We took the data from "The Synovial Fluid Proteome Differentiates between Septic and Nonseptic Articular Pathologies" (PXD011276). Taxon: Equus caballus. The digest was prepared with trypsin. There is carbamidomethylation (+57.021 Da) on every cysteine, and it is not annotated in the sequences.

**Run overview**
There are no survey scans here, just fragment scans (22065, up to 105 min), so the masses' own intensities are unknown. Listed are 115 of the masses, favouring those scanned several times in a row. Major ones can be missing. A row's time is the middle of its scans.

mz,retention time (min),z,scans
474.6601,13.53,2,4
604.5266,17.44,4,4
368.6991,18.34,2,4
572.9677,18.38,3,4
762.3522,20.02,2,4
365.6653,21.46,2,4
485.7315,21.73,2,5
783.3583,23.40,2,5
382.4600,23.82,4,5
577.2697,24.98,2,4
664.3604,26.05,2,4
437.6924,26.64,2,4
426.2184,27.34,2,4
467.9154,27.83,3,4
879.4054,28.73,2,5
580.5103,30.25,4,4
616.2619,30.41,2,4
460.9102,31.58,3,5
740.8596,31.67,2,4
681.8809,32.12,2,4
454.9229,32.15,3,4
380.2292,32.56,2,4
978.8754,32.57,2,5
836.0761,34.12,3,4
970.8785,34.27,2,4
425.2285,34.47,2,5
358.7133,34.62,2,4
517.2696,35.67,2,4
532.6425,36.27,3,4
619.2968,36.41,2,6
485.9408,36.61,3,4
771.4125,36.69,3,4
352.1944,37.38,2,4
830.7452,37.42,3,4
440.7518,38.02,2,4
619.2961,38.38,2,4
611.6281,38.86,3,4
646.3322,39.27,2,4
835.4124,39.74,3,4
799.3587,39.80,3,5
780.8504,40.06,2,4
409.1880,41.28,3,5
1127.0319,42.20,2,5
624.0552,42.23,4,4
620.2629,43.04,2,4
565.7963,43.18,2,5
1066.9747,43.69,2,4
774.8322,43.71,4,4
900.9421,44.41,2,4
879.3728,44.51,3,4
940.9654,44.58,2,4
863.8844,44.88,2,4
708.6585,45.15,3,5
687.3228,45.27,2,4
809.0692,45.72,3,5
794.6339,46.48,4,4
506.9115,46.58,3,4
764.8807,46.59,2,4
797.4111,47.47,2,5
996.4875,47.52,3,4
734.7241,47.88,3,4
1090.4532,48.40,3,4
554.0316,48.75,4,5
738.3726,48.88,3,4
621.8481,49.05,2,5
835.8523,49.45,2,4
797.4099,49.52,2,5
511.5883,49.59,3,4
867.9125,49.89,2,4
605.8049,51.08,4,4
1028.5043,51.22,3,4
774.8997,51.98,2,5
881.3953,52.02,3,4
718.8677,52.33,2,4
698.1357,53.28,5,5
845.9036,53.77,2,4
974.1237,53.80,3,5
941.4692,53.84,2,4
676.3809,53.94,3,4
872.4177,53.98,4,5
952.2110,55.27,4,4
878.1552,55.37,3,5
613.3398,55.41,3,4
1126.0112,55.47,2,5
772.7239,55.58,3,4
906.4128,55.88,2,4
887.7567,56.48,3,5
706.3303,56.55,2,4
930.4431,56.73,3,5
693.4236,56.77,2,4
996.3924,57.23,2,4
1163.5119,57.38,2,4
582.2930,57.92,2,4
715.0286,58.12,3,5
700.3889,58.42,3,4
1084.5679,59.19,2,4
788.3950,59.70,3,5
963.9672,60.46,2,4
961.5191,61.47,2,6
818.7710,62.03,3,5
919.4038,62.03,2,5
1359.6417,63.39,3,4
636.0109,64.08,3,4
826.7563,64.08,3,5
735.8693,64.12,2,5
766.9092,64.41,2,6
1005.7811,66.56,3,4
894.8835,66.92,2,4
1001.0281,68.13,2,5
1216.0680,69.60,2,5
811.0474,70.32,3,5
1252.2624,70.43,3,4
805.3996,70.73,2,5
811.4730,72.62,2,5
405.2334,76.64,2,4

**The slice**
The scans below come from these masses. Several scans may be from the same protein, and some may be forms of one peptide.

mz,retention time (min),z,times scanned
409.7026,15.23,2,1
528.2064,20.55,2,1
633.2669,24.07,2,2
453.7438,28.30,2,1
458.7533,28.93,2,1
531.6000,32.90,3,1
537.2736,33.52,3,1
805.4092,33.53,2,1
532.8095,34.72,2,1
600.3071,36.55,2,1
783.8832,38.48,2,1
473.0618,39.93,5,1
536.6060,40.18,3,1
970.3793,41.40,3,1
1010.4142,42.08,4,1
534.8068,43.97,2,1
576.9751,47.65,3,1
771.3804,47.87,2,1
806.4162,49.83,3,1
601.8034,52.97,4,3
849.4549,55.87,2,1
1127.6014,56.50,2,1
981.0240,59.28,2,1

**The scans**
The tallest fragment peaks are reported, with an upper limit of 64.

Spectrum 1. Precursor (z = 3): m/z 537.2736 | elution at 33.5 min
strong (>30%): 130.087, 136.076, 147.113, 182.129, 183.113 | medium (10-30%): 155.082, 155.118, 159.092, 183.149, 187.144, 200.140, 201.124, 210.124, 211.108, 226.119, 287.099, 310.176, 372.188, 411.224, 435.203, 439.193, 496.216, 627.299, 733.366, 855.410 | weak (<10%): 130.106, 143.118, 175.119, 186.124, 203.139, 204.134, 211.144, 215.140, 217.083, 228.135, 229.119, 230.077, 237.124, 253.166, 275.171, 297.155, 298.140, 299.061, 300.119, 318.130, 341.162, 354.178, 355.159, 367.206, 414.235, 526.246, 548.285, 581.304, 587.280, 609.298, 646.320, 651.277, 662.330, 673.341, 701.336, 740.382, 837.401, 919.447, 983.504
Candidates, best first:
1. QVGGDGIKDITDTYK (confidence 0.99)
Assignments:
ion	m/z
y1-NH3+	130.087
Imm-Y	136.076
y1+	147.113
a2+	200.140
b2-H2O+	210.124
b2-NH3+	211.108
b2+	228.135
int. GGD	230.077
int. GGDG	287.099
int. TDT-H2O	300.119
y2+	310.176
int. TDT	318.130
y3+	411.224
int. DGIK	414.235
b5-H2O+	439.193
b6-H2O+	496.216
y4+	526.246
b7-H2O+	609.298
y6+	740.382
y7-H2O+	837.401
y7+	855.410

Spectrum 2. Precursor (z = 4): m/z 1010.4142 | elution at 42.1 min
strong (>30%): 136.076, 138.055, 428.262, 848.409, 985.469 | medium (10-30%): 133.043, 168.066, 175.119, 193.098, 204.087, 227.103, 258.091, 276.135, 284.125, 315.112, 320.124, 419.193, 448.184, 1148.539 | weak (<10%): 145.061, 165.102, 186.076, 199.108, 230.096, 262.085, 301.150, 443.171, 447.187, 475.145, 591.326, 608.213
Candidates, best first:
1. DGFQCGPCPEGYTGNGVTCSDVDECKYHPCYPGVR (confidence 0.90)
Assignments:
ion	m/z
Imm-C(cam)	133.043
Imm-Y	136.076
a2+	145.061
y1+	175.119
int. PE-CO	199.108
int. PE	227.103
int. PC-CO	230.096
int. PC	258.091
int. TC	262.085
int. FQ	276.135
int. PEG	284.125
int. CGP	315.112
b3+	320.124
y4+	428.262
int. QCGP	443.171
int. PEGY	447.187
b4+	448.184
int. CGPC	475.145
y5+	591.326
b5+	608.213
y7+	848.409
y8+	985.469
y9+	1148.539

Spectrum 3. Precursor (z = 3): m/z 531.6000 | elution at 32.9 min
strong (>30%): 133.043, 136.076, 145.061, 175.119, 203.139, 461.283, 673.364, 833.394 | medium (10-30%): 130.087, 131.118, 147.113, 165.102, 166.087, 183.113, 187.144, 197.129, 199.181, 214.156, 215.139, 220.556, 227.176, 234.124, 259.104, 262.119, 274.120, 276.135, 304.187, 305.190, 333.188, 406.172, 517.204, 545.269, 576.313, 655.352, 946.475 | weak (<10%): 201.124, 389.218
Candidates, best first:
1. SGNFQLLCPDGTRK (confidence 0.99)
Assignments:
ion	m/z
y1-NH3+	130.087
Imm-C(cam)	133.043
b2+	145.061
y1+	147.113
int. LL-CO	199.181
int. LL	227.176
int. NF-CO	234.124
b3+	259.104
int. NF	262.119
int. LC	274.120
int. FQ	276.135
int. FQL	389.218
b4+	406.172
y4+	461.283
b5-NH3+	517.204
y5+	576.313
y6-H2O+	655.352
y6+	673.364
y7+	833.394
y8+	946.475

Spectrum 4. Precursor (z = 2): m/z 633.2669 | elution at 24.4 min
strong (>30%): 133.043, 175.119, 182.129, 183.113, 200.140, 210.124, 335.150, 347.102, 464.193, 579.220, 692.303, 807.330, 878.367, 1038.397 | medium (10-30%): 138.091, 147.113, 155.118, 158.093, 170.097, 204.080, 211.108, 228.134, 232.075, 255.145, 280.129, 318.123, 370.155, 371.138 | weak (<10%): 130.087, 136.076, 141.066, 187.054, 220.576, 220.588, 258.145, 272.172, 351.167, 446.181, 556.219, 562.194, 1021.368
Candidates, best first:
1. QVCADIDECR (confidence 0.99)
Assignments:
ion	m/z
Imm-C(cam)	133.043
y1-NH3+	158.093
y1+	175.119
a2+	200.140
int. CA-CO	204.080
b2-H2O+	210.124
b2-NH3+	211.108
b2+	228.134
int. CA	232.075
y2-NH3+	318.123
y2+	335.150
int. CAD	347.102
b3-H2O+	370.155
b3-NH3+	371.138
y3-H2O+	446.181
y3+	464.193
b5-H2O+	556.219
y4-NH3+	562.194
y4+	579.220
y5+	692.303
y6+	807.330
y7+	878.367
y8-NH3+	1021.368
y8+	1038.397

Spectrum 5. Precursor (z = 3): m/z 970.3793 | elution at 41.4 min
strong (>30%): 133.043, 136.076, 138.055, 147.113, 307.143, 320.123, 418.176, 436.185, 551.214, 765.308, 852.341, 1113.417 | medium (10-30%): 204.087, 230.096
Candidates, best first:
1. DGFQCGPCPEGYTGNGVTCSDVDECK (confidence 0.90)
Assignments:
ion	m/z
Imm-C(cam)	133.043
Imm-Y	136.076
y1+	147.113
y2+	307.143
b3+	320.123
y3-H2O+	418.176
y3+	436.185
y4+	551.214
y6+	765.308
y7+	852.341
y9+	1113.417

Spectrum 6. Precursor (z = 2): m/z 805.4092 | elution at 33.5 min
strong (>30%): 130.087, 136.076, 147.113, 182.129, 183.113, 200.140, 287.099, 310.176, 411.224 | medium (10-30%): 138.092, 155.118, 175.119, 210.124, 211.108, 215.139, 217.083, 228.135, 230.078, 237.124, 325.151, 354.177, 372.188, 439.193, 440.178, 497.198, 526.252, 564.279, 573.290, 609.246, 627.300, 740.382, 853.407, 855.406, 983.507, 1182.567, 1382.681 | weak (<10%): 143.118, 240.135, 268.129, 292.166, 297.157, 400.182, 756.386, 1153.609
The same neutral mass as scan 1, in a different charge state and at about the same time. Recurring here: scan 1's b2+, y1+, y2+, y3+, y4+, y6+ and y7+.
Candidates, best first:
1. QVGGDGIKDITDTYK (confidence 0.99)
Assignments:
ion	m/z
y1-NH3+	130.087
Imm-Y	136.076
y1+	147.113
a2+	200.140
b2-H2O+	210.124
b2-NH3+	211.108
int. IT	215.139
int. TD	217.083
b2+	228.135
int. GGD	230.078
b3-NH3+	268.129
int. GGDG	287.099
y2-H2O+	292.166
y2+	310.176
b4-NH3+	325.151
y3+	411.224
b5-H2O+	439.193
b5-NH3+	440.178
b6-NH3+	497.198
y4+	526.252
y6+	740.382
b9-NH3+	853.407
y7+	855.406
b10+	983.507
y10+	1153.609
b12-NH3+	1182.567
y13+	1382.681

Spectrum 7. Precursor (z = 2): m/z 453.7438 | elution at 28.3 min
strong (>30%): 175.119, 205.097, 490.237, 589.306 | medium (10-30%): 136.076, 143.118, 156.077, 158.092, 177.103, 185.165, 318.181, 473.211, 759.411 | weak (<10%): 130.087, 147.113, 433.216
Candidates, best first:
1. FGIVGGNSR (confidence 0.99)
Assignments:
ion	m/z
y1-NH3+	158.092
y1+	175.119
a2+	177.103
b2+	205.097
b3+	318.181
y4+	433.216
y5-NH3+	473.211
y5+	490.237
y6+	589.306
y8+	759.411

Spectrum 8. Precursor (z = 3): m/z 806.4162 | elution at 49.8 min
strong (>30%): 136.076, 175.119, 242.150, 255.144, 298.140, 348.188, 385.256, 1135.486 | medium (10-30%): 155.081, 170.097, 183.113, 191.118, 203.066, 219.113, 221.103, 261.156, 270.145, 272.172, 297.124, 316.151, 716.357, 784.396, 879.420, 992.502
Candidates, best first:
1. DSLQVSTPLRNN[Deamidated]VIYSEDLPR (confidence 0.40)
2. DSLQVSTPLRN[Deamidated]NVIYSEDLPR (confidence 0.40)
3. DSLQ[Deamidated]VSTPLRNNVIYSEDLPR (confidence 0.10)
Assignments (best match):
ion	m/z
Imm-Y	136.076
y1+	175.119
b2+	203.066
int. LQ	242.150
y2-NH3+	255.144
y2+	272.172
b3-H2O+	298.140
b3+	316.151
y3+	385.256
y6+	716.357
y7+	879.420
y8+	992.502

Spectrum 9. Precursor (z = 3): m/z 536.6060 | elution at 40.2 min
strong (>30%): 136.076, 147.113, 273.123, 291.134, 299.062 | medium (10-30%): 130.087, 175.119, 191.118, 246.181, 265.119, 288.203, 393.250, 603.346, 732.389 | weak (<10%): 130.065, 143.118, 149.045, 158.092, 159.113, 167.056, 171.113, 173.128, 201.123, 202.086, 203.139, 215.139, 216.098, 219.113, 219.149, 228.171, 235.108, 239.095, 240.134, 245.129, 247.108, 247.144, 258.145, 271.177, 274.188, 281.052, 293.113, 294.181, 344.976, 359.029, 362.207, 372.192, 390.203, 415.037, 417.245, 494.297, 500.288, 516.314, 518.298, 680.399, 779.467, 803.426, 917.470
Candidates, best first:
1. AFSGLSQNAESVELR (confidence 0.99)
Assignments:
ion	m/z
y1-NH3+	158.092
y1+	175.119
a2+	191.118
b2+	219.113
y2-NH3+	271.177
y2+	288.203
y3+	417.245
y4+	516.314
y5+	603.346
y6+	732.389
y7+	803.426
y8+	917.470

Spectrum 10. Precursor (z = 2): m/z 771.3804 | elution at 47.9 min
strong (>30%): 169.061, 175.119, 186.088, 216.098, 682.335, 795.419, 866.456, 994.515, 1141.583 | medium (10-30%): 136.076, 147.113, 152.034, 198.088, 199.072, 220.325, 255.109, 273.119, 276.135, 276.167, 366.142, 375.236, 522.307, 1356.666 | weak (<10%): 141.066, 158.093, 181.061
Candidates, best first:
1. GQSQFQALCFVTR (confidence 0.99)
Assignments:
ion	m/z
a2+	158.093
b2-NH3+	169.061
y1+	175.119
b2+	186.088
int. QS-H2O	198.088
int. QS	216.098
b3-H2O+	255.109
b3+	273.119
int. QF	276.135
y2+	276.167
y3+	375.236
y4+	522.307
y5+	682.335
y6+	795.419
y7+	866.456
y8+	994.515
y9+	1141.583
y11+	1356.666

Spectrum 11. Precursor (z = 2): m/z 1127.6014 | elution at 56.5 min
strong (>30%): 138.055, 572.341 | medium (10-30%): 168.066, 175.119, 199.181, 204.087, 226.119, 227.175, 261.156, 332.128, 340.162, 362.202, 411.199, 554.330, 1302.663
Candidates, best first:
1. LLNSPQNALGTWGESIPLTNK as its M+1 isotope (confidence 0.90)
Assignments:
ion	m/z
a2+	199.181
int. PQ	226.119
b2+	227.175
y2+	261.156
int. PQN	340.162
y3+	362.202
int. PQNA	411.199
y5-H2O+	554.330
y5+	572.341
y12+	1302.663

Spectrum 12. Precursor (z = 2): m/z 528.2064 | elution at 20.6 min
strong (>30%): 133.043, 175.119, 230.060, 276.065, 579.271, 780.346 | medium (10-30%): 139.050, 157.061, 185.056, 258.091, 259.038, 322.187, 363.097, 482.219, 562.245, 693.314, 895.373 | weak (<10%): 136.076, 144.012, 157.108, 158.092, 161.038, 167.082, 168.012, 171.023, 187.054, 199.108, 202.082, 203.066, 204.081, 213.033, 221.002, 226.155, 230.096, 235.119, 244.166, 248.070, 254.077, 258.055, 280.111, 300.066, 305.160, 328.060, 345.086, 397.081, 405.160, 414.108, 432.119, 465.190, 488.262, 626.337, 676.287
Candidates, best first:
1. CDSNPCFR (confidence 0.99)
Assignments:
ion	m/z
a1+	133.043
y1-H2O+	157.108
y1-NH3+	158.092
y1+	175.119
int. DS-H2O	185.056
int. SN	202.082
int. DS	203.066
int. PC-CO	230.096
a2+	248.070
b2-H2O+	258.055
int. PC	258.091
b2+	276.065
y2-NH3+	305.160
y2+	322.187
b3-H2O+	345.086
b3+	363.097
int. PCF	405.160
y3-NH3+	465.190
y3+	482.219
y4-NH3+	562.245
y4+	579.271
y5-NH3+	676.287
y5+	693.314
y6+	780.346
y7+	895.373

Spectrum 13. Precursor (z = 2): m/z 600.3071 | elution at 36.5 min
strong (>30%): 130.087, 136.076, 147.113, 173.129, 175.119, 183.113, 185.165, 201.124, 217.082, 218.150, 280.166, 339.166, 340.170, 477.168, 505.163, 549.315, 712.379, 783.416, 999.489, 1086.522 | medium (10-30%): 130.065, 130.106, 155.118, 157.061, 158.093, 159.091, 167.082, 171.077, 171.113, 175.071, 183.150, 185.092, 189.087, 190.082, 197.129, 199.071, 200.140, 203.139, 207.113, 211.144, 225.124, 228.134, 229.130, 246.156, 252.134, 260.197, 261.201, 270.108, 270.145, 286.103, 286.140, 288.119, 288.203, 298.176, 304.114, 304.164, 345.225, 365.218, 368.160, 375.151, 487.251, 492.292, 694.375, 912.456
Candidates, best first:
1. LSSEAYGFVAR (confidence 0.99)
Assignments:
ion	m/z
Imm-Y	136.076
int. SS-H2O	157.061
y1-NH3+	158.093
int. VA	171.113
a2+	173.129
int. SS	175.071
y1+	175.119
b2-H2O+	183.113
int. SE-CO	189.087
int. SE-H2O	199.071
b2+	201.124
int. SE	217.082
y2-NH3+	229.130
y2+	246.156
int. SEA-H2O	270.108
b3-H2O+	270.145
int. SSE-H2O	286.103
int. SEA	288.119
int. SSE	304.114
int. GFV	304.164
y3+	345.225
int. YGF	368.160
int. SSEA	375.151
y4+	492.292
y5+	549.315
y6+	712.379
y7+	783.416
y8+	912.456
y9+	999.489
y10+	1086.522

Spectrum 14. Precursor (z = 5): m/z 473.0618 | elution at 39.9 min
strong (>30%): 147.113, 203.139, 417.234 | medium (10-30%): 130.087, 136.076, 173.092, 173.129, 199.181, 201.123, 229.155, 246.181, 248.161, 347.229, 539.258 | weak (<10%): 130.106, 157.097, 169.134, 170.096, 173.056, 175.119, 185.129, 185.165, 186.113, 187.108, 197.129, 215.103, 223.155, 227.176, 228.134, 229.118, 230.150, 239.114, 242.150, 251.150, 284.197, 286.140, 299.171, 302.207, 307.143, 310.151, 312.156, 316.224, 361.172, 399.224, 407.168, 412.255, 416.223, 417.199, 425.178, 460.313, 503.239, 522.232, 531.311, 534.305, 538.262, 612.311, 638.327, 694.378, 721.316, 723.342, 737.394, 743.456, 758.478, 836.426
Candidates, best first:
1. KDGTHVVETVDATHIGQLIVTK (confidence 0.90)
Assignments:
ion	m/z
y1-NH3+	130.087
y1+	147.113
y2-H2O+	230.150
y2+	248.161
int. VDA	286.140
int. IGQ	299.171
int. ATH	310.151
y3+	347.229
int. IGQL	412.255
int. DATH	425.178
y4+	460.313
b5-NH3+	522.232
b5+	539.258
b6+	638.327
b7+	737.394
y7+	758.478

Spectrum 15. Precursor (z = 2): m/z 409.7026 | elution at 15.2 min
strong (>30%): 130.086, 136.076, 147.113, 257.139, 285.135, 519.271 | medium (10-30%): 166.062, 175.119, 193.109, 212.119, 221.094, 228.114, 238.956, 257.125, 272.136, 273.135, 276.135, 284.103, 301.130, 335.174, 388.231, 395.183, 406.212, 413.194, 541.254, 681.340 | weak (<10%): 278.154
Candidates, best first:
1. HFQAGMK (confidence 0.99)
Assignments:
ion	m/z
y1-NH3+	130.086
y1+	147.113
int. QAG	257.125
a2+	257.139
int. FQ	276.135
y2+	278.154
b2+	285.135
y3+	335.174
b3-H2O+	395.183
y4+	406.212
b3+	413.194
b5+	541.254
y6+	681.340

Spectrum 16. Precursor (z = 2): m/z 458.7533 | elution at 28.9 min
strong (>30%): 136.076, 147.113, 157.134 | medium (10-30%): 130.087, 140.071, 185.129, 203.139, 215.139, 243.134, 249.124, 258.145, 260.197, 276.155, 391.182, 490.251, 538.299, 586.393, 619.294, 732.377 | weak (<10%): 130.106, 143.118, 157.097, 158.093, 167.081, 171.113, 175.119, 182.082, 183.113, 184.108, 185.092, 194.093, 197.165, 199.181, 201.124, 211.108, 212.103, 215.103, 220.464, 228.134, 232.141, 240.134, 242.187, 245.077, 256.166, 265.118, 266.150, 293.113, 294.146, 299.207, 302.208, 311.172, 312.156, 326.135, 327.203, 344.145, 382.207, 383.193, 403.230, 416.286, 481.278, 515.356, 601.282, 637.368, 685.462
Candidates, best first:
1. AIIEVDEK (confidence 0.99)
Assignments:
ion	m/z
y1-NH3+	130.087
y1+	147.113
a2+	157.134
b2+	185.129
int. VD	215.103
int. IE-CO	215.139
int. IE	243.134
int. DE	245.077
y2-H2O+	258.145
y2+	276.155
int. EVD-H2O	326.135
int. EVD	344.145
y3+	391.182
y4+	490.251
y5-H2O+	601.282
y5+	619.294
y6+	732.377

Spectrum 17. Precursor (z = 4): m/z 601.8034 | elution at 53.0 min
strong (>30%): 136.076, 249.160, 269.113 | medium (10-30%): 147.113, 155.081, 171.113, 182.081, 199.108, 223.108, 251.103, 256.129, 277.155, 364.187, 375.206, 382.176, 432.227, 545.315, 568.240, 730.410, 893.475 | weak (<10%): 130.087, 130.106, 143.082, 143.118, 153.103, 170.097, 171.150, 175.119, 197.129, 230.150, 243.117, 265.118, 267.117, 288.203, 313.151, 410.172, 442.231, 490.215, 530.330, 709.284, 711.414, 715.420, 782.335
Candidates, best first: no peptide assigned

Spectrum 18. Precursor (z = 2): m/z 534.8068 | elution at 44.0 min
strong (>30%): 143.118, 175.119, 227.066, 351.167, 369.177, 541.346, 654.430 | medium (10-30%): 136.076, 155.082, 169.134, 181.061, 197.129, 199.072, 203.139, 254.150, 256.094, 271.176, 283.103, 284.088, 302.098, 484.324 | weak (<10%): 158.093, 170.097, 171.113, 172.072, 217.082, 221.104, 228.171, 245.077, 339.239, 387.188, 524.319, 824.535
Candidates, best first:
1. EDGILGPVIR (confidence 0.99)
Assignments:
ion	m/z
int. GI-CO	143.118
int. GP	155.082
y1-NH3+	158.093
int. PV-CO	169.134
int. GI	171.113
y1+	175.119
int. PV	197.129
a2+	217.082
b2-H2O+	227.066
b2+	245.077
int. GPV	254.150
y5++	271.176
b3-H2O+	284.088
b3+	302.098
y4+	484.324
y5-NH3+	524.319
y5+	541.346
y6+	654.430
y8+	824.535

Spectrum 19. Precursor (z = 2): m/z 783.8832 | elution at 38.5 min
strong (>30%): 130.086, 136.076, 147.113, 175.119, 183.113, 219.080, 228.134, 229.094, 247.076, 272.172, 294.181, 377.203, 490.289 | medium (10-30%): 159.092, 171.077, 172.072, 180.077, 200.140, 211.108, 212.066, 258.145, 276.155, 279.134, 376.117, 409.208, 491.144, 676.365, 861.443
Candidates, best first:
1. LNNGGSYNAWITEK (confidence 0.99)
Assignments:
ion	m/z
y1-NH3+	130.086
Imm-Y	136.076
y1+	147.113
Imm-W	159.092
int. NG	172.072
a2+	200.140
b2-NH3+	211.108
b2+	228.134
int. NN	229.094
y2-H2O+	258.145
y2+	276.155
y3+	377.203
y4+	490.289
y5+	676.365
y7+	861.443

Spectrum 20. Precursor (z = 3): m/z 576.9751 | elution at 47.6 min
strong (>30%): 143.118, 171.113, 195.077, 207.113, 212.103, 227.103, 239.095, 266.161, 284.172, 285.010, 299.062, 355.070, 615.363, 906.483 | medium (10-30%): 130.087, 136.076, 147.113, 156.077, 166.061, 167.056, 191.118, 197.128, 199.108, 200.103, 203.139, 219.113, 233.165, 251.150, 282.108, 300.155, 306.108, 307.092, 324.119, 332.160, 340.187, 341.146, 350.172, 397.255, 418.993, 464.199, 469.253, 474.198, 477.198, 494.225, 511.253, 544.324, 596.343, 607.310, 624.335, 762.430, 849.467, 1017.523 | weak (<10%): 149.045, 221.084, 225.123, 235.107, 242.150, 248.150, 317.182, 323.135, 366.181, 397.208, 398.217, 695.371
Candidates, best first:
1. NPELGLAQGSFAFIHK (confidence 0.99)
Assignments:
ion	m/z
y1-NH3+	130.087
y1+	147.113
b2-NH3+	195.077
b2+	212.103
int. GLA	242.150
y2-H2O+	266.161
y2+	284.172
int. ELG	300.155
b3-H2O+	323.135
b3-NH3+	324.119
int. PEL	340.187
b3+	341.146
int. FAF	366.181
int. PELG	397.208
y3+	397.255
int. FIH	398.217
int. AFIH	469.253
b5-NH3+	494.225
b5+	511.253
y4+	544.324
a6+	596.343
b6-NH3+	607.310
y5+	615.363
b6+	624.335
b7+	695.371
y6+	762.430
y7+	849.467
y8+	906.483
y9-NH3+	1017.523

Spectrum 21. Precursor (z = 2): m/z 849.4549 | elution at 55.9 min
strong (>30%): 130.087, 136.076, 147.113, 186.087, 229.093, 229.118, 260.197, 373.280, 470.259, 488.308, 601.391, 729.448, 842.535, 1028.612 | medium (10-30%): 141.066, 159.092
Candidates, best first:
1. ANNNQQWLQIDLLK (confidence 0.99)
Assignments:
ion	m/z
y1-NH3+	130.087
y1+	147.113
Imm-W	159.092
b2+	186.087
int. NN	229.093
int. ID	229.118
y2+	260.197
y3+	373.280
int. LQID	470.259
y4+	488.308
y5+	601.391
y6+	729.448
y7+	842.535
y8+	1028.612

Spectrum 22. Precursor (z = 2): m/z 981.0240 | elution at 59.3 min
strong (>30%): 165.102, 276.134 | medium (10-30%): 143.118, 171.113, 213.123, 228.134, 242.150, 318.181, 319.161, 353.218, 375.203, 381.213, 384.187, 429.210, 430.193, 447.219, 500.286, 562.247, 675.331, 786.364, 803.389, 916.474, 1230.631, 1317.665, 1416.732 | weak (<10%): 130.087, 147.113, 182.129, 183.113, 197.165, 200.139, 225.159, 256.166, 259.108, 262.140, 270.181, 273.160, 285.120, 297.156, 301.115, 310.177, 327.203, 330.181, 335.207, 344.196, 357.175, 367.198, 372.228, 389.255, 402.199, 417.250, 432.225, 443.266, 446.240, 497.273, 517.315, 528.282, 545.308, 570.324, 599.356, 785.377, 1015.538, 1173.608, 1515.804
Candidates, best first:
1. GIFQVVSGGTVLQLDQGDK (confidence 0.75)
Assignments:
ion	m/z
y1-NH3+	130.087
a2+	143.118
y1+	147.113
b2+	171.113
int. QV-CO	200.139
int. QV	228.134
int. LQ	242.150
y2+	262.140
int. FQ	276.134
int. DQG	301.115
b3+	318.181
y3+	319.161
int. QVV	327.203
int. QLD	357.175
int. FQV	375.203
b4-NH3+	429.210
y4-NH3+	430.193
b4+	446.240
y4+	447.219
a5+	517.315
b5-NH3+	528.282
b5+	545.308
y5+	562.247
y6+	675.331
y7-H2O+	785.377
y7-NH3+	786.364
y7+	803.389
y8+	916.474
y9+	1015.538
y11+	1173.608
y12+	1230.631
y13+	1317.665
y14+	1416.732
y15+	1515.804

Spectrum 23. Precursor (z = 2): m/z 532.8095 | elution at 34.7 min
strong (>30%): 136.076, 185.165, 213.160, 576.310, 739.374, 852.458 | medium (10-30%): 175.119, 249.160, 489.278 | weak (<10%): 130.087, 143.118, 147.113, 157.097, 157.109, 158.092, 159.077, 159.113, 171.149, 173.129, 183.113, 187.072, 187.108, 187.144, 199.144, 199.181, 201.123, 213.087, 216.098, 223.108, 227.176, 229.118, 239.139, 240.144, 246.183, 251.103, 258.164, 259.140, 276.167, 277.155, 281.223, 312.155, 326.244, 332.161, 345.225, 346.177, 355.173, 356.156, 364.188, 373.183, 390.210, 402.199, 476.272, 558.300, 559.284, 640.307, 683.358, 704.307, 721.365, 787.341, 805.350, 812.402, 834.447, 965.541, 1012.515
Candidates, best first:
1. VLIYSVNTR (confidence 0.99)
Assignments:
ion	m/z
Imm-Y	136.076
y1-H2O+	157.109
y1-NH3+	158.092
int. SV-CO	159.113
y1+	175.119
a2+	185.165
int. SV	187.108
int. LI-CO	199.181
b2+	213.160
int. NT	216.098
int. YS-CO	223.108
int. LI	227.176
int. IY-CO	249.160
int. YS	251.103
y2-NH3+	259.140
y2+	276.167
int. IY	277.155
b3+	326.244
int. IYS-H2O	346.177
int. IYS	364.188
y3-NH3+	373.183
y3+	390.210
int. SVNT	402.199
y4+	489.278
y5-H2O+	558.300
y5-NH3+	559.284
y5+	576.310
y6-H2O+	721.365
y6+	739.374
y7-H2O+	834.447
y7+	852.458
y8+	965.541
Apparently also in the isolation window: M[Oxidation]RPSTDTLVVTVENSHGLR (4+, m/z 532.77): y3+ 345.225, y6+ 683.358, b6+ 704.307, b7+ 805.350, y7+ 812.402, y9+ 1012.515

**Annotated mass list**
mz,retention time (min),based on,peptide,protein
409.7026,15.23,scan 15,HFQAGMK,Coagulation factor V (F7DZ01)
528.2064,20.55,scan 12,CDSNPCFR,THBS4
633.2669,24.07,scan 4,QVCADIDECR,THBS4
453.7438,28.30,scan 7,FGIVGGNSR,FBLN7
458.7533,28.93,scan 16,AIIEVDEK,SERPINA10
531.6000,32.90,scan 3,SGNFQLLCPDGTRK,Transferrin (O97966)
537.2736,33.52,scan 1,QVGGDGIKDITDTYK,F13A1
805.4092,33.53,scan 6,QVGGDGIKDITDTYK,F13A1
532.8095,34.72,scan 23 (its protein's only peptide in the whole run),VLIYSVNTR,IGL (rests on one peptide)
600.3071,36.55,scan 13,LSSEAYGFVAR,VWF
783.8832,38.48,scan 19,LNNGGSYNAWITEK,Coagulation factor V (F7DZ01)
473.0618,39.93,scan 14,KDGTHVVETVDATHIGQLIVTK,F13A1
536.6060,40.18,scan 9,AFSGLSQNAESVELR,THBS4
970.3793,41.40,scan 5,DGFQCGPCPEGYTGNGVTCSDVDECK,THBS4
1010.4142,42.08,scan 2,DGFQCGPCPEGYTGNGVTCSDVDECKYHPCYPGVR,THBS4
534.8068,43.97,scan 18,EDGILGPVIR,Coagulation factor V (F7DZ01)
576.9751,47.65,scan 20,NPELGLAQGSFAFIHK,SERPINA10
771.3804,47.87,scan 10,GQSQFQALCFVTR,OAF
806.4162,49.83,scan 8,DSLQVSTPLRNN[Deamidated]VIYSEDLPR (uncertain),PROS1
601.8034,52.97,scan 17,unknown,-
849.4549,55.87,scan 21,ANNNQQWLQIDLLK,Coagulation factor V (F7DZ01)
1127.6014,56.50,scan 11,LLNSPQNALGTWGESIPLTNK as its M+1 isotope,Coagulation factor V (F7DZ01)
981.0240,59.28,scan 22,GIFQVVSGGTVLQLDQGDK (uncertain),-

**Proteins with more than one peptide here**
- Scans 1, 6 and 14: 2 peptides of Coagulation factor XIII A chain (F13A1, F6UZI2). These scans cover residues 447-483 of its 732 residues.
- Scans 2, 4, 5, 9 and 12: 5 peptides of Thrombospondin-4 (THBS4, F7E0P3). These scans cover residues 159-173, 290-297, 306-340 and 375-384 of its 961 residues.
- Scans 11, 15, 18, 19 and 21: 5 peptides of Coagulation factor V (F5, F7DZ01). These scans cover residues 315-321, 415-424, 955-975, 1981-1994 and 2158-2171 of its 2266 residues.
- Scans 16 and 20: 2 peptides of Serpin family A member 10 (SERPINA10, A0A5F5Q4D2). These scans cover residues 187-202 and 418-425 of its 476 residues.